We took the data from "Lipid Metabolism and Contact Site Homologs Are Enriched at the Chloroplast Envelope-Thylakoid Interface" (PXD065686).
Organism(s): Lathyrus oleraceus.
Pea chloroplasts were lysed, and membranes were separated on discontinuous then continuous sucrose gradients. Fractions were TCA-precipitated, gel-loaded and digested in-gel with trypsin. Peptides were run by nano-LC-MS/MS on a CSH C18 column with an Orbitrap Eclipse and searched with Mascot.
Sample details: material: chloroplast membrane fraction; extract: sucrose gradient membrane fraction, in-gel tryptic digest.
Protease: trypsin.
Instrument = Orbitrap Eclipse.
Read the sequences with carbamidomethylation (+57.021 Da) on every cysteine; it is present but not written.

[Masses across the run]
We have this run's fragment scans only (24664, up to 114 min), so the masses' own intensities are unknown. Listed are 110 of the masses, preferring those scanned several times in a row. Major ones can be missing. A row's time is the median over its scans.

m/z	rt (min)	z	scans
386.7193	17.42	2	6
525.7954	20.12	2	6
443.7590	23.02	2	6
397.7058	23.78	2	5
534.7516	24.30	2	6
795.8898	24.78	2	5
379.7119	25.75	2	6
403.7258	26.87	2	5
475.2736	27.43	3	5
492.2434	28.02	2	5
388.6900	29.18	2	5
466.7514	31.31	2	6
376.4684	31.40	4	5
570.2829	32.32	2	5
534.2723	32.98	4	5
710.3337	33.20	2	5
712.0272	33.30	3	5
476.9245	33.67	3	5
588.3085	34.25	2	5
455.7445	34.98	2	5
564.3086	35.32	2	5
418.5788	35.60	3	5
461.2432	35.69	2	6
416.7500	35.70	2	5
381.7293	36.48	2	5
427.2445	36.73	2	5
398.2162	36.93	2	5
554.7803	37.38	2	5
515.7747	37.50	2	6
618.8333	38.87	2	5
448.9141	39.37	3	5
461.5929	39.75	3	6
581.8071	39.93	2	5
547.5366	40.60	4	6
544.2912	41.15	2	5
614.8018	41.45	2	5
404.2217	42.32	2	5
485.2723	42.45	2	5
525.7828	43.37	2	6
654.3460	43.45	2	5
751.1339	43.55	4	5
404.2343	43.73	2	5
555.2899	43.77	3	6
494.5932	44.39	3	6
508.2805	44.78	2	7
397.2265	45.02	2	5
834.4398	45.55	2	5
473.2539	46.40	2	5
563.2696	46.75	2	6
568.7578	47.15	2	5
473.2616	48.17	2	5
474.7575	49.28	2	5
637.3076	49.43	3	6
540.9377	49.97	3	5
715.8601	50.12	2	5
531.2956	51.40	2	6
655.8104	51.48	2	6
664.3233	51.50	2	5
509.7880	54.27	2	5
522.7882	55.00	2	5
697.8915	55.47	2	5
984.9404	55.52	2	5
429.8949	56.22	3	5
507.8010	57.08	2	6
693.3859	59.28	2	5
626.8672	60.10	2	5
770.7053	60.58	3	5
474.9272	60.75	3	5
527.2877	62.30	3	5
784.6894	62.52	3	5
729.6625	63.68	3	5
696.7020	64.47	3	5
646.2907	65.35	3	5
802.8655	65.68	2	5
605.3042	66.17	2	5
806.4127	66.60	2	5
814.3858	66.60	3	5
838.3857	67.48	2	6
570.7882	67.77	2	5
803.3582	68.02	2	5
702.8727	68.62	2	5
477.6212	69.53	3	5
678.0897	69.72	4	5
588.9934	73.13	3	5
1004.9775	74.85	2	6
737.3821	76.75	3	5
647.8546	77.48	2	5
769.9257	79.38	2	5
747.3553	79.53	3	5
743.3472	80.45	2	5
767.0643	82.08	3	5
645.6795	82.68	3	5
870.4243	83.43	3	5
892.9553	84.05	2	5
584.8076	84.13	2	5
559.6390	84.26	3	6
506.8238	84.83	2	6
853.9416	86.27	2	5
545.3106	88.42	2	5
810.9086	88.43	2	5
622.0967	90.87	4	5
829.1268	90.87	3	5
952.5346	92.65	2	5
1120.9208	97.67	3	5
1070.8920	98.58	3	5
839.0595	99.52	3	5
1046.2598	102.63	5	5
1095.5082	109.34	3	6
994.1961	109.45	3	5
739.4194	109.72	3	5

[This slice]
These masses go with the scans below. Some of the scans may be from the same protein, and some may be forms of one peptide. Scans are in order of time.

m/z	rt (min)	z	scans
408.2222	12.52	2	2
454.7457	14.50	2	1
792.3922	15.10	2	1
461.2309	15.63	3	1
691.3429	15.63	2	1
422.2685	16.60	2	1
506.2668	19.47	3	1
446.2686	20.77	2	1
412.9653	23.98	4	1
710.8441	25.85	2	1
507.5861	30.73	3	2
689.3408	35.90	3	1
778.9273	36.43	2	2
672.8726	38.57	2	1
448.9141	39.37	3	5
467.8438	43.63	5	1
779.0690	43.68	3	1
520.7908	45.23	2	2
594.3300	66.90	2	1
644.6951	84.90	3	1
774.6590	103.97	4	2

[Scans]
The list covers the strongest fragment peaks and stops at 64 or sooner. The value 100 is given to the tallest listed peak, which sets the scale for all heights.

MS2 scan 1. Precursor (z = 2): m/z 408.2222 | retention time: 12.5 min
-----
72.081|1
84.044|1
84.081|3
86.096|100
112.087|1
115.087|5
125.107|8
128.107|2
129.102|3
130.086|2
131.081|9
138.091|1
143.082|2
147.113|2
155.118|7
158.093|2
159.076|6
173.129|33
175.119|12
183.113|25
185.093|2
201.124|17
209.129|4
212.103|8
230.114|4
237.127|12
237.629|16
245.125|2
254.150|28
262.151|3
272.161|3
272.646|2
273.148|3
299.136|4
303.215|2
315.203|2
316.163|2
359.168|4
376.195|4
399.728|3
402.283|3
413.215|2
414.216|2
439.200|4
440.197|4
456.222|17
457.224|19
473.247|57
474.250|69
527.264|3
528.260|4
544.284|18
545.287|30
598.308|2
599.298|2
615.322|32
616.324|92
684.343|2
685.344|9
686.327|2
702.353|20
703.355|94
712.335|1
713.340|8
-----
Matched peaks: {"y1+": 175.119, "y2+": 262.151, "y3+": 376.195, "y4+": 473.247, "y4++": 237.127, "y5+": 544.284, "y5++": 272.646, "y6+": 615.322, "y7+": 702.353, "b2+": 201.124, "b3+": 272.161, "y1-NH3+": 158.093, "y2-NH3+": 245.125, "y3-NH3+": 359.168, "y4-NH3+": 456.222, "y7-H2O+": 684.343, "b2-H2O+": 183.113, "b3-H2O+": 254.150, "a2+": 173.129, "internal AA-CO": 115.087, "internal SA-CO": 131.081, "internal AA": 143.082, "internal SA": 159.076, "internal PN": 212.103, "internal SAA": 230.114, "internal PNS": 299.136, "L/I immonium": 86.096, "R-NH3 immonium": 112.087}
Interpretation: LSAAPNSR - secure
Source protein: Acetyl-coenzyme A carboxylase carboxyl transferase subunit alpha, chloroplastic (ACCA, Q41008)

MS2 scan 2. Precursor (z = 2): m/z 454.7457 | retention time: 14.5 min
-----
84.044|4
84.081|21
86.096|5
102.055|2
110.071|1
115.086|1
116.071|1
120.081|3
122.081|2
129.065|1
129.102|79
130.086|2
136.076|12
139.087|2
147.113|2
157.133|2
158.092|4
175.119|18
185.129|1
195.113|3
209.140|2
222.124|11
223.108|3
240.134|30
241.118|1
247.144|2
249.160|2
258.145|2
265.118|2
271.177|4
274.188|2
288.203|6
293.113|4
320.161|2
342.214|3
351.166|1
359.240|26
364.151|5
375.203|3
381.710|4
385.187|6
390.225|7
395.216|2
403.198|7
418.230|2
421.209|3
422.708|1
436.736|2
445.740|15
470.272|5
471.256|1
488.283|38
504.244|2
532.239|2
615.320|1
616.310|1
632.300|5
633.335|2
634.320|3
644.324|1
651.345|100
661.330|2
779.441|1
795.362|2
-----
Matched peaks: {"y1+": 175.119, "y2+": 288.203, "y3+": 359.240, "y4+": 488.283, "y5+": 651.345, "y6+": 779.441, "y6++": 390.225, "b2+": 258.145, "b3+": 421.209, "y1-NH3+": 158.092, "y2-NH3+": 271.177, "y3-NH3+": 342.214, "y4-H2O+": 470.272, "y4-NH3+": 471.256, "y5-H2O+": 633.335, "y5-NH3+": 634.320, "y6-NH3++": 381.710, "b2-H2O+": 240.134, "b2-NH3+": 241.118, "b3-H2O+": 403.198, "b4-H2O+": 532.239, "a1+": 102.055, "p-H2O++": 445.740, "internal AL-CO": 157.133, "internal AL": 185.129, "internal YE-CO": 265.118, "internal YE": 293.113, "internal YEA": 364.151, "E-H2O immonium": 84.044, "K-NH3 immonium": 84.081, "L/I immonium": 86.096, "Y immonium": 136.076}
Interpretation: EKYEALR - secure
Source protein: Acetyl-coenzyme A carboxylase carboxyl transferase subunit alpha, chloroplastic (ACCA, Q41008)

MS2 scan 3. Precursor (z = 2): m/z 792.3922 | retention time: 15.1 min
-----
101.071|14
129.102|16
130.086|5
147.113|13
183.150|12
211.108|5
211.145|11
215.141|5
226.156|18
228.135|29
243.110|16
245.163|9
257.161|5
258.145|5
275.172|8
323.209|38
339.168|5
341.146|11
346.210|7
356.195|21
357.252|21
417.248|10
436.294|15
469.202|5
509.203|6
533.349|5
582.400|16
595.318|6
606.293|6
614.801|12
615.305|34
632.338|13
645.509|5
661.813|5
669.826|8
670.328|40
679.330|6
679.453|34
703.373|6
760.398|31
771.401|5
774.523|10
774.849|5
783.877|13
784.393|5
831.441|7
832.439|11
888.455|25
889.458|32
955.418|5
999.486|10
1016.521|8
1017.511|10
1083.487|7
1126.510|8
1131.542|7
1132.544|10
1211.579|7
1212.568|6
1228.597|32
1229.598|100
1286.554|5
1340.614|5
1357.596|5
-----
Matched peaks: {"y1+": 147.113, "y2+": 275.172, "y3+": 346.210, "y4+": 417.248, "y6+": 632.338, "y7+": 703.373, "y8+": 760.398, "y9+": 831.441, "y10+": 888.455, "y11+": 1016.521, "y12+": 1131.542, "y13+": 1228.597, "y13++": 614.801, "b2+": 228.135, "b3+": 356.195, "y1-H2O+": 129.102, "y1-NH3+": 130.086, "y2-H2O+": 257.161, "y2-NH3+": 258.145, "y11-NH3+": 999.486, "y13-NH3+": 1211.579, "y13-NH3++": 606.293, "y14-H2O++": 669.826, "b2-NH3+": 211.108, "b3-NH3+": 339.168, "p-NH3++": 783.877, "internal NQ": 243.110, "internal QPD": 341.146, "Q immonium": 101.071}
Interpretation: INQPDQGAGASQAAQK - secure
Source protein: Ras- protein RABE1a (KIW84_031801, A0A9D4XRM0)

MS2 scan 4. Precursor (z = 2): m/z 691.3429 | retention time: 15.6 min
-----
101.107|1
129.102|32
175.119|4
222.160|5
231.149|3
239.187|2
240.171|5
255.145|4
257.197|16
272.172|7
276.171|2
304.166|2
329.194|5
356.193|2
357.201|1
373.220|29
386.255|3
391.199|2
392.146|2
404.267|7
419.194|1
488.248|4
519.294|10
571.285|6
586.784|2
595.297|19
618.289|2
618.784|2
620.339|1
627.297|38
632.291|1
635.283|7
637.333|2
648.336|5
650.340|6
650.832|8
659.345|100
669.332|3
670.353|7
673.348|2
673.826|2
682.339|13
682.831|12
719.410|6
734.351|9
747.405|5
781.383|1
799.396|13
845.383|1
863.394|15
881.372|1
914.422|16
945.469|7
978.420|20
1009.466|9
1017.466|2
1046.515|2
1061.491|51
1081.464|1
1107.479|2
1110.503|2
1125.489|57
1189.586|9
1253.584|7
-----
Matched peaks: {"y1+": 175.119, "y2+": 272.172, "y3+": 373.220, "y4+": 488.248, "y5+": 635.283, "y6+": 734.351, "y7+": 863.394, "y8+": 978.420, "y9+": 1125.489, "y10+": 1253.584, "y10++": 627.297, "b2+": 257.197, "b3+": 404.267, "b4+": 519.294, "b5+": 648.336, "b6+": 747.405, "b8+": 1009.466, "y2-NH3+": 255.145, "y3-NH3+": 356.193, "y5-CH4SO+": 571.285, "y6-CH4SO+": 670.353, "y7-CH4SO+": 799.396, "y7-H2O+": 845.383, "y8-CH4SO+": 914.422, "y9-CH4SO+": 1061.491, "y9-H2O+": 1107.479, "y10-CH4SO+": 1189.586, "y10-CH4SO++": 595.297, "y10-H2O++": 618.289, "y10-NH3++": 618.784, "b2-H2O+": 239.187, "b2-NH3+": 240.171, "b3-H2O+": 386.255, "b8-CH4SO+": 945.469, "b9-CH4SO+": 1046.515, "a1+": 101.107, "a5+": 620.339, "a6+": 719.410, "p-CH4SO++": 659.345, "p-H2O++": 682.339, "p-NH3++": 682.831, "internal KF": 276.171, "internal KFD": 391.199, "internal FDE": 392.146}
Interpretation: KKFDEVM[Oxidation]DTPR - secure
Source protein: Acetyl-coenzyme A carboxylase carboxyl transferase subunit alpha, chloroplastic (ACCA, Q41008)

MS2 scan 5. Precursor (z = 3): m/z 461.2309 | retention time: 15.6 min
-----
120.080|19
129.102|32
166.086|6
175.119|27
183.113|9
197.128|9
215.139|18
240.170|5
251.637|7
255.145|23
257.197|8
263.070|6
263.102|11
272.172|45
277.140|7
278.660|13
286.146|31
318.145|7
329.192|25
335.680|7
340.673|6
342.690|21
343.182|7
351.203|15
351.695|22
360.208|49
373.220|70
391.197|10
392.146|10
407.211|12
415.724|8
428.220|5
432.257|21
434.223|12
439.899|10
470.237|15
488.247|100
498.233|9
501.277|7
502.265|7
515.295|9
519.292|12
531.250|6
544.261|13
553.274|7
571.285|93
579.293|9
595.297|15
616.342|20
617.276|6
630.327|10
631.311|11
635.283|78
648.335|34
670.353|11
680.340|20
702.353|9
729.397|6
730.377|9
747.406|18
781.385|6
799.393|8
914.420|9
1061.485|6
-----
Same neutral mass as scan 4, at another charge and at about the same time. Shared peaks include scan 4's b4+, b5+, b6+, y1+, y2+, y3+, y4+ and y5+.
Matched peaks: {"y1+": 175.119, "y2+": 272.172, "y3+": 373.220, "y4+": 488.247, "y5+": 635.283, "y5++": 318.145, "b2+": 257.197, "b2++": 129.102, "b4+": 519.292, "b5+": 648.335, "b6+": 747.406, "y2-NH3+": 255.145, "y4-H2O+": 470.237, "y5-CH4SO+": 571.285, "y5-H2O+": 617.276, "y5-CH4SO++": 286.146, "y6-CH4SO+": 670.353, "y7-CH4SO+": 799.393, "y8-CH4SO+": 914.420, "y9-CH4SO+": 1061.485, "b2-NH3+": 240.170, "b4-H2O+": 501.277, "b4-NH3+": 502.265, "b4-NH3++": 251.637, "b5-H2O+": 630.327, "b5-NH3+": 631.311, "b6-H2O+": 729.397, "b6-NH3+": 730.377, "p-CH4SO+++": 439.899, "internal M[Oxidation]D": 263.070, "internal FD": 263.102, "internal KFD": 391.197, "internal FDE": 392.146, "F immonium": 120.080}
Interpretation: KKFDEVM[Oxidation]DTPR - secure
Source protein: Acetyl-coenzyme A carboxylase carboxyl transferase subunit alpha, chloroplastic (ACCA, Q41008)

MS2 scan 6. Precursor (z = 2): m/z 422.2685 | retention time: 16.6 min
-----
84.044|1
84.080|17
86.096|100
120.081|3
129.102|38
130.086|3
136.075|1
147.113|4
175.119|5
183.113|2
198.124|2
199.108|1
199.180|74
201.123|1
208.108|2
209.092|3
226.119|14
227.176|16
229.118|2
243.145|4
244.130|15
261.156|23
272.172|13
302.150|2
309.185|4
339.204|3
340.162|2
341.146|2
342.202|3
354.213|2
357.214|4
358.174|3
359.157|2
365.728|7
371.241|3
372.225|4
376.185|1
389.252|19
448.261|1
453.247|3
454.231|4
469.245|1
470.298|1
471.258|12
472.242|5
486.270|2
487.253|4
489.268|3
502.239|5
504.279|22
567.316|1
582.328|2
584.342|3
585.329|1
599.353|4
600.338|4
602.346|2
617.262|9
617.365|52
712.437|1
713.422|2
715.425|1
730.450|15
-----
Matched peaks: {"y1+": 147.113, "y2+": 261.156, "y3+": 389.252, "y4+": 504.279, "y5+": 617.365, "y5++": 309.185, "y6+": 730.450, "y6++": 365.728, "b2+": 227.176, "y1-H2O+": 129.102, "y1-NH3+": 130.086, "y2-H2O+": 243.145, "y2-NH3+": 244.130, "y3-H2O+": 371.241, "y3-NH3+": 372.225, "y4-H2O+": 486.270, "y4-NH3+": 487.253, "y5-H2O+": 599.353, "y5-NH3+": 600.338, "y6-H2O+": 712.437, "y6-NH3+": 713.422, "y6-NH3++": 357.214, "a2+": 199.180, "internal LD-CO": 201.123, "internal LD": 229.118, "internal LLD": 342.202, "internal DKN": 358.174, "internal LLDK": 470.298, "internal LDKN": 471.258, "K-NH3 immonium": 84.080, "L/I immonium": 86.096}
Interpretation: LLLDKNK - secure
Source protein: Acetyl-coenzyme A carboxylase carboxyl transferase subunit alpha, chloroplastic (ACCA, Q41008)

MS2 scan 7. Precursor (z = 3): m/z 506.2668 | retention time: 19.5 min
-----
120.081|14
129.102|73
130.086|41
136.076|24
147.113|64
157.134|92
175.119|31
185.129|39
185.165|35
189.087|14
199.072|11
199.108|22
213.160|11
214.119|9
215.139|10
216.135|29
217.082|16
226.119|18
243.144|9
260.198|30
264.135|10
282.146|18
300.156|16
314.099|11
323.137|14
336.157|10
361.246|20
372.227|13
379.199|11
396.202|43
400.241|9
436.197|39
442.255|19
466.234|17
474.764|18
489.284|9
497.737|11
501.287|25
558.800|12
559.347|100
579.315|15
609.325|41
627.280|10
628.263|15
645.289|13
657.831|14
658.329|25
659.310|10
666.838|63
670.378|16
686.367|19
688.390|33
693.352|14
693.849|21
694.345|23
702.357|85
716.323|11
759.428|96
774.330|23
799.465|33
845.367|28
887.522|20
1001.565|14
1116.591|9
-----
Matched peaks: {"y1+": 147.113, "y2+": 260.198, "y3+": 361.246, "y5+": 559.347, "y6+": 688.390, "y7+": 759.428, "y8+": 887.522, "y9+": 1001.565, "y9++": 501.287, "y10+": 1116.591, "y10++": 558.800, "y11++": 609.325, "y12++": 666.838, "y13++": 702.357, "b2+": 185.129, "b3+": 300.156, "y1-H2O+": 129.102, "y1-NH3+": 130.086, "y6-H2O+": 670.378, "y12-H2O++": 657.831, "y12-NH3++": 658.329, "y13-H2O++": 693.352, "y13-NH3++": 693.849, "b3-H2O+": 282.146, "a2+": 157.134, "internal DT-CO": 189.087, "internal DT-H2O": 199.072, "internal PT": 199.108, "internal TI": 215.139, "internal DT": 217.082, "internal NK": 243.144, "y13-NH3++ iso1": 694.345}
Interpretation: LADTDNKAEPTTIK - secure
Source protein: a variant or close relative of Ras- protein RABE1a (KIW84_031801, A0A9D4XRM0)

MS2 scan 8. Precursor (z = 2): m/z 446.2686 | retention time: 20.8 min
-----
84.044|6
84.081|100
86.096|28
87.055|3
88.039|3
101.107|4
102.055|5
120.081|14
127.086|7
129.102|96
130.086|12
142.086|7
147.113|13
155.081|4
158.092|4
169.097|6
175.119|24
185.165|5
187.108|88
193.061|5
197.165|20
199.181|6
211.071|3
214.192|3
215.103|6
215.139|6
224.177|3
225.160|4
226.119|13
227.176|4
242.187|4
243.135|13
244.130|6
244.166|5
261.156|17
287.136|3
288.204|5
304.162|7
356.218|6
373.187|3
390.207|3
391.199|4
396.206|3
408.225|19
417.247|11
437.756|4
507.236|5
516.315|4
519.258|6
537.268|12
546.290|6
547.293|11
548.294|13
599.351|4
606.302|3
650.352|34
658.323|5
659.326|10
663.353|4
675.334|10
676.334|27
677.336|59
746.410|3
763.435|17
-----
Matched peaks: {"y1+": 147.113, "y2+": 261.156, "y3+": 408.225, "y4+": 537.268, "y5+": 650.352, "y6+": 763.435, "b2+": 242.187, "y1-H2O+": 129.102, "y1-NH3+": 130.086, "y2-NH3+": 244.130, "y3-NH3+": 391.199, "y4-H2O+": 519.258, "y6-NH3+": 746.410, "b2-H2O+": 224.177, "b2-NH3+": 225.160, "a1+": 101.107, "a2+": 214.192, "p-NH3++": 437.756, "internal IIE": 356.218, "E-H2O immonium": 84.044, "K-NH3 immonium": 84.081, "L/I immonium": 86.096, "N immonium": 87.055, "E immonium": 102.055, "F immonium": 120.081}
Interpretation: KIIEFNK - secure
Source protein: Acetyl-coenzyme A carboxylase carboxyl transferase subunit alpha, chloroplastic (ACCA, Q41008)

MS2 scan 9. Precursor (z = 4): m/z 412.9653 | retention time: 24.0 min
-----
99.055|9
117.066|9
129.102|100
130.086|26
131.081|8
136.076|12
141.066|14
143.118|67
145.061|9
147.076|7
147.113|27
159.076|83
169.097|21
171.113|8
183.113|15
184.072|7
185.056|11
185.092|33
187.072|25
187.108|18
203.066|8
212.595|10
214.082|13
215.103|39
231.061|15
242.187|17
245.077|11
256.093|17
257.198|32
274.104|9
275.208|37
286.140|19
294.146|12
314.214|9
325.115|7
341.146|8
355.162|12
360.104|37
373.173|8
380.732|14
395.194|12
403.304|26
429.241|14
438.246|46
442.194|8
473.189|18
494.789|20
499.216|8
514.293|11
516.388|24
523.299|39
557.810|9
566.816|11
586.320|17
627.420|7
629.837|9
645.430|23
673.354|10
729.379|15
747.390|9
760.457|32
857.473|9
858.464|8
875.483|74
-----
Matched peaks: {"y1+": 147.113, "y2+": 275.208, "y3+": 403.304, "y4+": 516.388, "y5+": 645.430, "y6+": 760.457, "y6++": 380.732, "y7+": 875.483, "y7++": 438.246, "y8++": 494.789, "y9++": 523.299, "y10++": 566.816, "b2+": 215.103, "b3+": 286.140, "b4+": 373.173, "y1-H2O+": 129.102, "y1-NH3+": 130.086, "y2-H2O+": 257.198, "y5-H2O+": 627.420, "y5-H2O++": 314.214, "y7-H2O+": 857.473, "y7-NH3+": 858.464, "y7-H2O++": 429.241, "y9-H2O++": 514.293, "y10-H2O++": 557.810, "y11-H2O++": 586.320, "y12-H2O++": 629.837, "y13-H2O++": 673.354, "b4-H2O+": 355.162, "b5-H2O+": 442.194, "b6-H2O+": 499.216, "a2+": 187.108, "internal SG-CO": 117.066, "internal AS-CO": 131.081, "internal AS-H2O": 141.066, "internal GL-CO": 143.118, "internal SG": 145.061, "internal AS": 159.076, "internal GL": 171.113, "internal DA": 187.072, "internal DD-CO": 203.066, "internal DD": 231.061, "internal LK": 242.187, "internal DE": 245.077, "internal DAS-H2O": 256.093, "internal DAS": 274.104, "internal DDE": 360.104, "internal LDDE": 473.189}
Interpretation: VDASSGSGLDDELKKK - secure
Source protein: Acetyl-coenzyme A carboxylase carboxyl transferase subunit alpha, chloroplastic (ACCA, Q41008)

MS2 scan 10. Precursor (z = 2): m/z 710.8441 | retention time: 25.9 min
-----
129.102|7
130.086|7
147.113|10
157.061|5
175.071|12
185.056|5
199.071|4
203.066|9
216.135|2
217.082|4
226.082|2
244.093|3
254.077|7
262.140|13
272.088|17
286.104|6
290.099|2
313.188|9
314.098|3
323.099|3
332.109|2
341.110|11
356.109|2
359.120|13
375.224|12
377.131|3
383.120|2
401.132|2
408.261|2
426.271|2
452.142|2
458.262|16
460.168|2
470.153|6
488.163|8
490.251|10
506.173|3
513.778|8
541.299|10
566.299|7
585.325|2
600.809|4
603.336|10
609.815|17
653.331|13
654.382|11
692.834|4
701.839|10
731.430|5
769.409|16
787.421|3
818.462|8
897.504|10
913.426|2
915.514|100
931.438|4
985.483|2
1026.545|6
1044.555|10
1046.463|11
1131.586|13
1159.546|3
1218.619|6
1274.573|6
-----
Matched peaks: {"y1+": 147.113, "y2+": 262.140, "y3+": 375.224, "y4+": 490.251, "y5+": 603.336, "y6+": 731.430, "y7+": 818.462, "y8+": 915.514, "y8++": 458.262, "y9+": 1044.555, "y10+": 1131.586, "y10++": 566.299, "y11+": 1218.619, "y11++": 609.815, "y12++": 653.331, "b2+": 203.066, "b3+": 290.099, "b4+": 377.131, "b5+": 506.173, "b9+": 931.438, "b10+": 1046.463, "b11+": 1159.546, "b12+": 1274.573, "y1-H2O+": 129.102, "y1-NH3+": 130.086, "y5-H2O+": 585.325, "y8-H2O+": 897.504, "y9-H2O+": 1026.545, "y9-H2O++": 513.778, "y11-H2O++": 600.809, "b2-H2O+": 185.056, "b3-H2O+": 272.088, "b4-H2O+": 359.120, "b5-H2O+": 488.163, "b9-H2O+": 913.426, "a2+": 175.071, "p-H2O++": 701.839, "internal SE-H2O": 199.071, "internal SK": 216.135, "internal SE": 217.082, "internal PSK": 313.188, "internal PSKL": 426.271, "internal PSKLD": 541.299, "internal PSKLDL": 654.382}
Interpretation: DSSSEPSKLDLDK - secure
Source protein: Acetyl-coenzyme A carboxylase carboxyl transferase subunit alpha, chloroplastic (ACCA, Q41008)

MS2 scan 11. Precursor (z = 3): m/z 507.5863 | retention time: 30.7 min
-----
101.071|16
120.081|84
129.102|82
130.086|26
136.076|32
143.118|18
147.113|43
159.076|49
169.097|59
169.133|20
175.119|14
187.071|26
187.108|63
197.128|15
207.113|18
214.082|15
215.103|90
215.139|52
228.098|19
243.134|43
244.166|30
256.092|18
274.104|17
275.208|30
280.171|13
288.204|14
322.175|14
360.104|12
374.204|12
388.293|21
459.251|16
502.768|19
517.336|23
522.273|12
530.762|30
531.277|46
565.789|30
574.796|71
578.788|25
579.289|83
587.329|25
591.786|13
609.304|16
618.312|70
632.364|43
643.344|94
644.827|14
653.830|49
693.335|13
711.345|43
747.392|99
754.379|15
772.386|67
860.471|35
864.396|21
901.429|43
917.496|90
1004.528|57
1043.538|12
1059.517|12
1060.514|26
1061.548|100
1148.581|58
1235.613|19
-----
Against scan 9, this peptide measures about 128.10 Da lighter. Recurring here: scan 9's b2+, y1+ and y2+. Moved by the same mass, divided by the ion's charge: that scan's y4+ to 388.293 (y3+ here), y5+ to 517.336 (y4+ here), y6+ to 632.364 (y5+ here), y7+ to 747.392 (y6+ here), y9++ to 459.251 (y8++ here).
Matched peaks: {"y1+": 147.113, "y2+": 275.208, "y3+": 388.293, "y4+": 517.336, "y5+": 632.364, "y6+": 747.392, "y7+": 860.471, "y8+": 917.496, "y8++": 459.251, "y9+": 1004.528, "y9++": 502.768, "y10+": 1061.548, "y10++": 531.277, "y11+": 1148.581, "y11++": 574.796, "y12+": 1235.613, "y12++": 618.312, "y13++": 653.830, "y14++": 711.345, "b2+": 215.103, "y1-H2O+": 129.102, "y1-NH3+": 130.086, "y10-H2O+": 1043.538, "y10-H2O++": 522.273, "y11-H2O++": 565.789, "y12-H2O++": 609.304, "y13-H2O++": 644.827, "a2+": 187.108, "internal AS": 159.076, "internal DA": 187.071, "internal EL-CO": 215.139, "internal EL": 243.134, "internal DAS-H2O": 256.092, "internal DAS": 274.104, "internal DDE": 360.104}
Interpretation: VDASSGSGLDDELKK - secure
Source protein: Acetyl-coenzyme A carboxylase carboxyl transferase subunit alpha, chloroplastic (ACCA, Q41008)

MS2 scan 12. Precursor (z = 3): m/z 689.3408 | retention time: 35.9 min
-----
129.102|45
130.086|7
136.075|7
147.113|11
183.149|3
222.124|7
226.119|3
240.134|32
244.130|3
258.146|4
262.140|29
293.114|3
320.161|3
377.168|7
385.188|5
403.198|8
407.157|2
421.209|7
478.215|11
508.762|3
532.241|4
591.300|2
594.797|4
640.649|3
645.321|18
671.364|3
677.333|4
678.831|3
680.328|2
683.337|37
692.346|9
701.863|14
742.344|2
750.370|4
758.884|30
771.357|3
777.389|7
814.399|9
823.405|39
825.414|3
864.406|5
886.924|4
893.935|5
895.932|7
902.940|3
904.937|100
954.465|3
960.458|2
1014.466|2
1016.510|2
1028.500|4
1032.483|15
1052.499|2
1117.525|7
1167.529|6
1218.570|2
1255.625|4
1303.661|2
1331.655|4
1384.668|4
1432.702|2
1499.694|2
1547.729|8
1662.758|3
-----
Matched peaks: {"y1+": 147.113, "y2+": 262.140, "y3+": 377.168, "y4+": 478.215, "y5+": 591.300, "y6+": 692.346, "y10+": 1032.483, "y11++": 594.797, "y12++": 645.321, "y13++": 701.863, "y14++": 758.884, "y15++": 823.405, "y16++": 904.937, "b2+": 258.146, "b3+": 421.209, "b16++": 902.940, "b17++": 960.458, "y1-H2O+": 129.102, "y1-NH3+": 130.086, "y2-H2O+": 244.130, "y10-H2O+": 1014.466, "y14-NH3++": 750.370, "y15-H2O++": 814.399, "y16-H2O++": 895.932, "b2-H2O+": 240.134, "b3-H2O+": 403.198, "b4-H2O+": 532.241, "b8-H2O+": 1016.510, "b8-H2O++": 508.762, "b12-H2O++": 678.831, "b16-H2O++": 893.935, "p-H2O+++": 683.337, "internal PAG": 226.119, "internal YE": 293.114, "internal YEN": 407.157, "Y immonium": 136.075}
Interpretation: EKYENLTRPAGDTLTDDK - secure
Source protein: Acetyl-coenzyme A carboxylase carboxyl transferase subunit alpha, chloroplastic (ACCA, Q41008)

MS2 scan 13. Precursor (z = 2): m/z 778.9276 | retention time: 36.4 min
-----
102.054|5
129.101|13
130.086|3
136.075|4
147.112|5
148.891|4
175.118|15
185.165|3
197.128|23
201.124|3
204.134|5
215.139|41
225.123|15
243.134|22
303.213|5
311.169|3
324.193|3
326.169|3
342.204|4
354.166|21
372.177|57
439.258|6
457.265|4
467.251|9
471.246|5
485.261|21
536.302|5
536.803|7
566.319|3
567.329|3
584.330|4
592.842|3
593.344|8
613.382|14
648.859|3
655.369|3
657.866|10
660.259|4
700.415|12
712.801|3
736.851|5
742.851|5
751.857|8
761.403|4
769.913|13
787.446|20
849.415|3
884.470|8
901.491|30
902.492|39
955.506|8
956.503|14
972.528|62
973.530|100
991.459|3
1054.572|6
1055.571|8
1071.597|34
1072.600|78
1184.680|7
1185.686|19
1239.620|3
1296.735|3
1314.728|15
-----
Matched peaks: {"y1+": 175.118, "y2+": 303.213, "y5+": 613.382, "y6+": 700.415, "y7+": 787.446, "y8+": 901.491, "y9+": 972.528, "y10+": 1071.597, "y10++": 536.302, "y11+": 1184.680, "y11++": 592.842, "b2+": 243.134, "b3+": 372.177, "b4+": 485.261, "b5+": 584.330, "b6+": 655.369, "y8-NH3+": 884.470, "y9-NH3+": 955.506, "y10-NH3+": 1054.572, "y12-NH3++": 648.859, "b2-H2O+": 225.123, "b3-H2O+": 354.166, "b4-H2O+": 467.251, "b5-H2O+": 566.319, "a1+": 102.054, "a2+": 215.139, "a4+": 457.265, "p-NH3++": 769.913, "internal EIV-H2O": 324.193, "internal EIV": 342.204, "y10++ iso1": 536.803, "y11++ iso1": 593.344, "y8+ iso1": 902.492, "y9-NH3+ iso1": 956.503, "y9+ iso1": 973.530, "y10-NH3+ iso1": 1055.571, "y10+ iso1": 1072.600, "y11+ iso1": 1185.686}
Interpretation: EIEIVANSSPNVKR picked at isotope +1 - secure
Source protein: Acetyl-coenzyme A carboxylase carboxyl transferase subunit alpha, chloroplastic (ACCA, Q41008)

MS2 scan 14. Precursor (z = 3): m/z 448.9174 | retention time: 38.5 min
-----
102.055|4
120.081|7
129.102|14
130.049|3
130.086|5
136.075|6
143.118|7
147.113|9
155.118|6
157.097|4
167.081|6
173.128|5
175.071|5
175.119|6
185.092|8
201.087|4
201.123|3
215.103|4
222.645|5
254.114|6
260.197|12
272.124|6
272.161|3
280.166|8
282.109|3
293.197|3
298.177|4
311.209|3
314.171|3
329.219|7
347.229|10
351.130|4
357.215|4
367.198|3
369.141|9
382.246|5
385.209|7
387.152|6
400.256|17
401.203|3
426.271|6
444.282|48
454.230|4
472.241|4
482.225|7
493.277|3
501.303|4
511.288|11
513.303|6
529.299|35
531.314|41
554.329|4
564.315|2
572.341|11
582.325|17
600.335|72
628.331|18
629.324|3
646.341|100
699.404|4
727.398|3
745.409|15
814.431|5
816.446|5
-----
Matched peaks: {"y1+": 147.113, "y2+": 260.197, "y3+": 347.229, "y4+": 444.282, "y4++": 222.645, "y5+": 531.314, "y6+": 646.341, "y7+": 745.409, "y8+": 816.446, "b3+": 329.219, "b4+": 400.256, "b5+": 529.299, "b6+": 600.335, "b7+": 699.404, "b8+": 814.431, "y1-H2O+": 129.102, "y1-NH3+": 130.086, "y4-H2O+": 426.271, "y5-H2O+": 513.303, "y6-H2O+": 628.331, "y7-H2O+": 727.398, "b3-H2O+": 311.209, "b4-H2O+": 382.246, "b5-H2O+": 511.288, "b6-H2O+": 582.325, "a5+": 501.303, "a6+": 572.341, "internal SP-CO": 157.097, "internal SP-H2O": 167.081, "internal SL-CO": 173.128, "internal SP": 185.092, "internal AE": 201.087, "internal SL": 201.123, "internal VD": 215.103, "internal AEA-H2O": 254.114, "internal AEA": 272.124, "internal SLA": 272.161, "internal PSL-H2O": 280.166, "internal PSL": 298.177, "internal LAE": 314.171, "internal LAEA": 385.209, "internal DSPS": 387.152, "internal SLAE": 401.203, "E immonium": 102.055}
Interpretation: KSLAEAVDSPSLK - secure
Source protein: Acetyl-coenzyme A carboxylase carboxyl transferase subunit alpha, chloroplastic (ACCA, Q41008)

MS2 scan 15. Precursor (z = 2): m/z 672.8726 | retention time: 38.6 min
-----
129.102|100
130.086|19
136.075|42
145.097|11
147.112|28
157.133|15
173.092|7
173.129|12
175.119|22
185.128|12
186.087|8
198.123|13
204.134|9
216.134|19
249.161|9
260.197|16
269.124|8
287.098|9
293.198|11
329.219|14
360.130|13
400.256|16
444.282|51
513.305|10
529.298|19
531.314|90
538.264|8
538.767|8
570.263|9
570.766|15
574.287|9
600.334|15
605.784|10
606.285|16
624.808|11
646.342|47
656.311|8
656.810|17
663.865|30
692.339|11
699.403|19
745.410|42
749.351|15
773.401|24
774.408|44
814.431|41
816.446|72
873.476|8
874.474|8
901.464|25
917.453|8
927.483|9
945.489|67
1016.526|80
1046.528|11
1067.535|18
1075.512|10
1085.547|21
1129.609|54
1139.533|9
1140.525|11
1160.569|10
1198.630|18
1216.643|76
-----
The same neutral mass as scan 14, in a different charge state and at about the same time. The peaks in common include that scan's b8+, y1+, y2+, y4+, y5+, y6+, y7+ and y8+.
Matched peaks: {"y1+": 147.112, "y2+": 260.197, "y4+": 444.282, "y5+": 531.314, "y6+": 646.342, "y7+": 745.410, "y8+": 816.446, "y9+": 945.489, "y10+": 1016.526, "y11+": 1129.609, "y12+": 1216.643, "b2+": 216.134, "b3+": 329.219, "b4+": 400.256, "b5+": 529.298, "b6+": 600.334, "b7+": 699.403, "b8+": 814.431, "b9+": 901.464, "b11+": 1085.547, "b12+": 1198.630, "y1-H2O+": 129.102, "y1-NH3+": 130.086, "y5-H2O+": 513.305, "y9-H2O+": 927.483, "b2-H2O+": 198.123, "b11-H2O+": 1067.535, "p-H2O++": 663.865, "internal LA-CO": 157.133, "internal LA": 185.128}
Interpretation: KSLAEAVDSPSLK - secure
Source protein: Acetyl-coenzyme A carboxylase carboxyl transferase subunit alpha, chloroplastic (ACCA, Q41008)

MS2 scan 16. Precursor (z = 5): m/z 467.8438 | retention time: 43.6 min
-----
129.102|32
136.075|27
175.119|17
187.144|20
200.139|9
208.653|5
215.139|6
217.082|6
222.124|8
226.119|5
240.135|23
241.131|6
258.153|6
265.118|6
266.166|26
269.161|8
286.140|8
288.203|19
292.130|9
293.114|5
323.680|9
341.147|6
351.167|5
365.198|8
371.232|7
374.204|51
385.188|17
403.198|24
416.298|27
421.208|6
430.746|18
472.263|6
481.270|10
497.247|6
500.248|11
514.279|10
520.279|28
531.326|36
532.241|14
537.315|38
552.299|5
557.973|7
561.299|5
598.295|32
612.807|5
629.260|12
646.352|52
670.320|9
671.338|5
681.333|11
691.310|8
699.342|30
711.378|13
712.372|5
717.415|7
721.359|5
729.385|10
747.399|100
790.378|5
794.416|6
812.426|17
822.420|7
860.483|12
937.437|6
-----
Compared with scan 12, the neutral mass is about 269.18 Da heavier. The peaks in common include scan 12's b3+. Shifted by that mass: that scan's y1+ to 416.298 (y3+ here), y2+ to 531.326 (y4+ here), y3+ to 646.352 (y5+ here), y4+ to 747.399 (y6+ here), y5+ to 860.483 (y7+ here).
Matched peaks: {"y1+": 175.119, "y2+": 288.203, "y3+": 416.298, "y3++": 208.653, "y4+": 531.326, "y4++": 266.166, "y5+": 646.352, "y5++": 323.680, "y6+": 747.399, "y6++": 374.204, "y7+": 860.483, "y7++": 430.746, "y8++": 481.270, "y13++": 729.385, "y14+++": 520.279, "y15+++": 557.973, "b3+": 421.208, "y3-NH3++": 200.139, "y6-H2O++": 365.198, "y8-H2O++": 472.263, "b2-H2O+": 240.135, "b3-H2O+": 403.198, "b4-H2O+": 532.241, "internal LT-CO": 187.144, "internal LT": 215.139, "internal DT": 217.082, "internal PAG": 226.119, "internal YE-CO": 265.118, "internal YE": 293.114, "internal PAGD": 341.147, "Y immonium": 136.075}
Interpretation: EKYENLTRPAGDTLTDDKLR - secure
Source protein: Acetyl-coenzyme A carboxylase carboxyl transferase subunit alpha, chloroplastic (ACCA, Q41008)

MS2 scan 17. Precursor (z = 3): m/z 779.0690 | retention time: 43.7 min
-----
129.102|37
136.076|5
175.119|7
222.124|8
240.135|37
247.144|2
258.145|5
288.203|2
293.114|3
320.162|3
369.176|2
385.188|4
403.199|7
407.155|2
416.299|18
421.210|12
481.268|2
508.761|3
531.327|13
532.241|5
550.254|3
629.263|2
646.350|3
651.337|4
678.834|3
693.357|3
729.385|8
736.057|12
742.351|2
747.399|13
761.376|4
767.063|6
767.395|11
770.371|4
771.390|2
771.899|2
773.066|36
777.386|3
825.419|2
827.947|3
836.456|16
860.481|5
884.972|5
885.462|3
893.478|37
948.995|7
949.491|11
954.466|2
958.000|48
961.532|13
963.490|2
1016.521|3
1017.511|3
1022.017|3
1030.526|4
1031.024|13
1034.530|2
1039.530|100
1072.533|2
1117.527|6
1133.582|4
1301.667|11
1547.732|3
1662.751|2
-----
Same neutral mass as scan 16, at another charge and at about the same time. The peaks in common include scan 16's y2+, y3+, y4+, y5+, y6+, y7+, y8++ and y13++.
Matched peaks: {"y1+": 175.119, "y2+": 288.203, "y3+": 416.299, "y4+": 531.327, "y5+": 646.350, "y6+": 747.399, "y7+": 860.481, "y8+": 961.532, "y8++": 481.268, "y10+": 1133.582, "y12+": 1301.667, "y12++": 651.337, "y13++": 729.385, "y15++": 836.456, "y16++": 893.478, "y17++": 958.000, "y18++": 1039.530, "y18+++": 693.357, "y19+++": 736.057, "b2+": 258.145, "b3+": 421.210, "b4+": 550.254, "b6+": 777.386, "b8+": 1034.530, "y15-NH3++": 827.947, "y16-NH3++": 884.972, "y17-H2O++": 948.995, "y17-NH3++": 949.491, "y18-H2O++": 1030.526, "y18-NH3++": 1031.024, "b2-H2O+": 240.135, "b3-H2O+": 403.199, "b4-H2O+": 532.241, "b8-H2O+": 1016.521, "b8-NH3+": 1017.511, "b8-H2O++": 508.761, "b12-H2O++": 678.834, "b19-NH3++": 1072.533, "p-H2O+++": 773.066, "internal YE": 293.114, "internal YEN": 407.155, "Y immonium": 136.076}
Interpretation: EKYENLTRPAGDTLTDDKLR - secure
Source protein: Acetyl-coenzyme A carboxylase carboxyl transferase subunit alpha, chloroplastic (ACCA, Q41008)

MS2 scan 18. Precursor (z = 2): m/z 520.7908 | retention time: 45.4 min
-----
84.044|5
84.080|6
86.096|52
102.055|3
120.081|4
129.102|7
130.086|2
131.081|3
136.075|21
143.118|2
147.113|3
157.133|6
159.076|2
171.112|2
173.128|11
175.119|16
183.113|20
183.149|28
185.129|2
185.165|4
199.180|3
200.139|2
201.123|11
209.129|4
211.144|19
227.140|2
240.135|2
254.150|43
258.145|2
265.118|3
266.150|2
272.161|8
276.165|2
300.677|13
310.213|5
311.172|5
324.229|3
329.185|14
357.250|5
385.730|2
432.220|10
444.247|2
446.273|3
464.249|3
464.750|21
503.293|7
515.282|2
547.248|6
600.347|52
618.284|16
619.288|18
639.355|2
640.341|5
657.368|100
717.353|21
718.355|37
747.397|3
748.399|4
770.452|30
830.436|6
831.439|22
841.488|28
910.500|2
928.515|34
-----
Matched peaks: {"y1+": 175.119, "y4+": 432.220, "y5+": 547.248, "y6+": 618.284, "y7+": 717.353, "y8+": 830.436, "y9++": 464.249, "b2+": 211.144, "b3+": 324.229, "a2+": 183.149, "internal PIV": 310.213, "L/I immonium": 86.096}
Interpretation: LPIVADAADR - secure
Source protein: Protein TIC 20 (KIW84_020188, A0A9D4Y6I4)

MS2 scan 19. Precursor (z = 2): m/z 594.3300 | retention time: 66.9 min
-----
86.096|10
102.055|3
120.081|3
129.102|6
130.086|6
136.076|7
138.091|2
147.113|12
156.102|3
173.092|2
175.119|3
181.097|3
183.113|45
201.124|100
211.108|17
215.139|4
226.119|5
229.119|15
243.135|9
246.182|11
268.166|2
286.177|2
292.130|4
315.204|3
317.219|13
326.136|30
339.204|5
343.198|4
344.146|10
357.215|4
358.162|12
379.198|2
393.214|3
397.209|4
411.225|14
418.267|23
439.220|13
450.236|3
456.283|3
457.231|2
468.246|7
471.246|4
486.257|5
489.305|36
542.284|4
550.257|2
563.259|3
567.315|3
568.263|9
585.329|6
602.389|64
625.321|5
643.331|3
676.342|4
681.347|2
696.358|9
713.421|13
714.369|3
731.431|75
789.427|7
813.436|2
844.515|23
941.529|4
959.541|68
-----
Matched peaks: {"y1+": 147.113, "y2+": 246.182, "y3+": 317.219, "y4+": 418.267, "y5+": 489.305, "y6+": 602.389, "y7+": 731.431, "y8+": 844.515, "y9+": 959.541, "b2+": 229.119, "b3+": 344.146, "b4+": 457.231, "y1-H2O+": 129.102, "y1-NH3+": 130.086, "y7-H2O+": 713.421, "y7-H2O++": 357.215, "y9-H2O+": 941.529, "b2-H2O+": 211.108, "b3-H2O+": 326.136, "b4-H2O+": 439.220, "b5-H2O+": 568.263, "b6-H2O+": 681.347, "a1+": 102.055, "a2+": 201.124, "p-H2O++": 585.329, "internal AT": 173.092, "internal LE-CO": 215.139, "internal LE": 243.135, "internal LAT-H2O": 268.166, "internal LAT": 286.177, "internal ATAV": 343.198, "internal DLE": 358.162, "internal DLEL": 471.246, "L/I immonium": 86.096}
Interpretation: EVDLELATAVK - secure
Source protein: Acetyl-coenzyme A carboxylase carboxyl transferase subunit alpha, chloroplastic (ACCA, Q41008)

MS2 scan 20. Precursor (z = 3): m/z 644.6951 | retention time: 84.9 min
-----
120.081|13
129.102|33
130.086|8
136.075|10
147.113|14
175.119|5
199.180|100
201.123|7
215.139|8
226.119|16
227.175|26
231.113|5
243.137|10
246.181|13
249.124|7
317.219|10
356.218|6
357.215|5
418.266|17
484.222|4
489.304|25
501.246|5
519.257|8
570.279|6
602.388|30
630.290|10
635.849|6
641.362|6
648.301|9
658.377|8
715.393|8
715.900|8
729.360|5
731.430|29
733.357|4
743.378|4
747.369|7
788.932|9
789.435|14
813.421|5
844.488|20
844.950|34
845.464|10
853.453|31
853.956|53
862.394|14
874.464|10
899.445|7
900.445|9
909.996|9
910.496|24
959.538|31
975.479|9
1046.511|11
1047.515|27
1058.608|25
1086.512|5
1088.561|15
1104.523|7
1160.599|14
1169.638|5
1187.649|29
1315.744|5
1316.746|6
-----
Compared with scan 19, the neutral mass is about 744.42 Da heavier. Recurring here: that scan's y1+, y2+, y3+, y4+, y5+, y6+, y7+ and y9+. Moved by the same mass: that scan's b3+ to 1088.561 (b9+ here).
Matched peaks: {"y1+": 147.113, "y2+": 246.181, "y3+": 317.219, "y4+": 418.266, "y5+": 489.304, "y6+": 602.388, "y7+": 731.430, "y9+": 959.538, "y10+": 1058.608, "y11+": 1187.649, "y12+": 1315.744, "y12++": 658.377, "y13++": 715.393, "y14++": 788.932, "y15++": 853.453, "y16++": 909.996, "b2+": 227.175, "b3+": 356.218, "b7+": 874.464, "b9+": 1088.561, "y1-H2O+": 129.102, "y1-NH3+": 130.086, "y4-NH3++": 201.123, "y7-H2O++": 357.215, "y11-H2O+": 1169.638, "a2+": 199.180, "internal EFNK": 519.257, "F immonium": 120.081, "y13++ iso1": 715.900, "y14++ iso1": 789.435, "y15++ iso1": 853.956, "y12+ iso1": 1316.746}
Interpretation: IIEFNKEVDLELATAVK - secure
Source protein: Acetyl-coenzyme A carboxylase carboxyl transferase subunit alpha, chloroplastic (ACCA, Q41008)

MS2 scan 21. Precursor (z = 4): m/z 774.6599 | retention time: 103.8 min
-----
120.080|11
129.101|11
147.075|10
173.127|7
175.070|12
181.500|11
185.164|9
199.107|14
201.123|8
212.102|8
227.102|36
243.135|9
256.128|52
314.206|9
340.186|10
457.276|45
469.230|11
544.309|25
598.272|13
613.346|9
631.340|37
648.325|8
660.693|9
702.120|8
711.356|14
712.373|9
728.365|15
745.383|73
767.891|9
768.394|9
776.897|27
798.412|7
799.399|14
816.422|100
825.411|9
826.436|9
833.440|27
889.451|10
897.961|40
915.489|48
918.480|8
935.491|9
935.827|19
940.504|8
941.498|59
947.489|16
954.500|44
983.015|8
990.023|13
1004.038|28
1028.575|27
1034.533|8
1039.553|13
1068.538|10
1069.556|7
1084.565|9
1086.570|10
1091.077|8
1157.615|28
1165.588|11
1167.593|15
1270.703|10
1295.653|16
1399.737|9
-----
Matched peaks: {"y4+": 457.276, "y5+": 544.309, "y6+": 631.340, "y7+": 745.383, "y8+": 816.422, "y9+": 915.489, "y10+": 1028.575, "y11+": 1157.615, "y12+": 1270.703, "y13+": 1399.737, "y17++": 935.491, "y25+++": 941.498, "b2+": 175.070, "b18++": 1034.533, "b19++": 1091.077, "y1-H2O+": 129.101, "y7-NH3+": 728.365, "y8-H2O+": 798.412, "y8-NH3+": 799.399, "b3-H2O+": 256.128, "a2+": 147.075, "internal PE-CO": 199.107, "internal PN": 212.102, "internal PE": 227.102, "internal EI": 243.135, "internal PEI": 340.186, "internal PEIE": 469.230, "internal PEIEE": 598.272, "internal PEIEEL": 711.356}
Interpretation: SSVPEIEELNKDVQKEIEIVANSSPNVK - probable
Source protein: Acetyl-coenzyme A carboxylase carboxyl transferase subunit alpha, chloroplastic (ACCA, Q41008)

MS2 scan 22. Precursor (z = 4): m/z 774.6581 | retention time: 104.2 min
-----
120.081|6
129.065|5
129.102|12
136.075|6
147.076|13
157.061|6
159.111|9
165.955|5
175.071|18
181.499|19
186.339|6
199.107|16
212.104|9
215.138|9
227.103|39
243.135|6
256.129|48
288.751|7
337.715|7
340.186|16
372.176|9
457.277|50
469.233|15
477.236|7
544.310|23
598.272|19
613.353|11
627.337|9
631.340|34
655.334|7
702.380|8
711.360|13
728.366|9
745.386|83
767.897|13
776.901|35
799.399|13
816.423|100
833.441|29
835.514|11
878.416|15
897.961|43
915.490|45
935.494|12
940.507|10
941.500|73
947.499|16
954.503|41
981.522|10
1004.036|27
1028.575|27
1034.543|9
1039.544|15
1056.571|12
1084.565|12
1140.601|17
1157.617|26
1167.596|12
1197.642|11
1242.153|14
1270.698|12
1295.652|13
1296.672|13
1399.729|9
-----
Same precursor as scan 21 and at about the same time. Recurring here: scan 21's y8+, y9+, y10+, y11+, y12+, y13+, y17++ and y25+++.
Matched peaks: {"y4+": 457.277, "y5+": 544.310, "y6+": 631.340, "y7+": 745.386, "y8+": 816.423, "y9+": 915.490, "y10+": 1028.575, "y11+": 1157.617, "y12+": 1270.698, "y13+": 1399.729, "y17++": 935.494, "y19++": 1056.571, "y22++": 1242.153, "y25+++": 941.500, "b2+": 175.071, "b20++": 1140.601, "y1-H2O+": 129.102, "y7-NH3+": 728.366, "y8-NH3+": 799.399, "y12-NH3++": 627.337, "b2-H2O+": 157.061, "b3-H2O+": 256.129, "b21-NH3++": 1167.596, "a2+": 147.076, "internal PE-CO": 199.107, "internal PN": 212.104, "internal EI-CO": 215.138, "internal PE": 227.103, "internal EI": 243.135, "internal PEI": 340.186, "internal EIE": 372.176, "internal PEIE": 469.233, "internal PEIEE": 598.272, "internal PEIEEL": 711.360}
Interpretation: SSVPEIEELNKDVQKEIEIVANSSPNVK - secure
Source protein: Acetyl-coenzyme A carboxylase carboxyl transferase subunit alpha, chloroplastic (ACCA, Q41008)

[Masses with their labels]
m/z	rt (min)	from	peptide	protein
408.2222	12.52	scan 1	LSAAPNSR	ACCA
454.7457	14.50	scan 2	EKYEALR	ACCA
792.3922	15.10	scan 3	INQPDQGAGASQAAQK	Ras- protein RABE1a (A0A9D4XRM0)
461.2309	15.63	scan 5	KKFDEVM[Oxidation]DTPR	ACCA
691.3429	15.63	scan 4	KKFDEVM[Oxidation]DTPR	ACCA
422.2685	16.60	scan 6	LLLDKNK	ACCA
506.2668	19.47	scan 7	LADTDNKAEPTTIK	a variant or close relative of Ras- protein RABE1a (A0A9D4XRM0)
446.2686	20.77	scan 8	KIIEFNK	ACCA
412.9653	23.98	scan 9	VDASSGSGLDDELKKK	ACCA
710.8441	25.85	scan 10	DSSSEPSKLDLDK	ACCA
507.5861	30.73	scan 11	VDASSGSGLDDELKK	ACCA
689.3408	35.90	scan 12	EKYENLTRPAGDTLTDDK	ACCA
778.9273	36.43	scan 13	EIEIVANSSPNVKR picked at isotope +1	ACCA
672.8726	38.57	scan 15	KSLAEAVDSPSLK	ACCA
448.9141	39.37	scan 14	KSLAEAVDSPSLK	ACCA
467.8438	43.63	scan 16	EKYENLTRPAGDTLTDDKLR	ACCA
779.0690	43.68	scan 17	EKYENLTRPAGDTLTDDKLR	ACCA
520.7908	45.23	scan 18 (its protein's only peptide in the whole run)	LPIVADAADR	Protein TIC 20 (A0A9D4Y6I4) (rests on one peptide)
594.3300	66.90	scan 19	EVDLELATAVK	ACCA
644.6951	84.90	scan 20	IIEFNKEVDLELATAVK	ACCA
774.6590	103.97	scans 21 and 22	SSVPEIEELNKDVQKEIEIVANSSPNVK	ACCA

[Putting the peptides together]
- Scans 1, 2, 4, 5, 6, 8, 9, 10, 11, 12, 13, 14, 15, 16, 17, 19, 20, 21 and 22: 15 peptides of Acetyl-coenzyme A carboxylase carboxyl transferase subunit alpha, chloroplastic (ACCA, Q41008). These scans cover residues 570-582, 640-647, 664-670, 697-707, 710-716, 722-754, 772-800 and 833-865 of its 875 residues.
- Scans 3 and 7: 2 peptides of Ras- protein RABE1a (KIW84_031801, A0A9D4XRM0) or of its close relatives.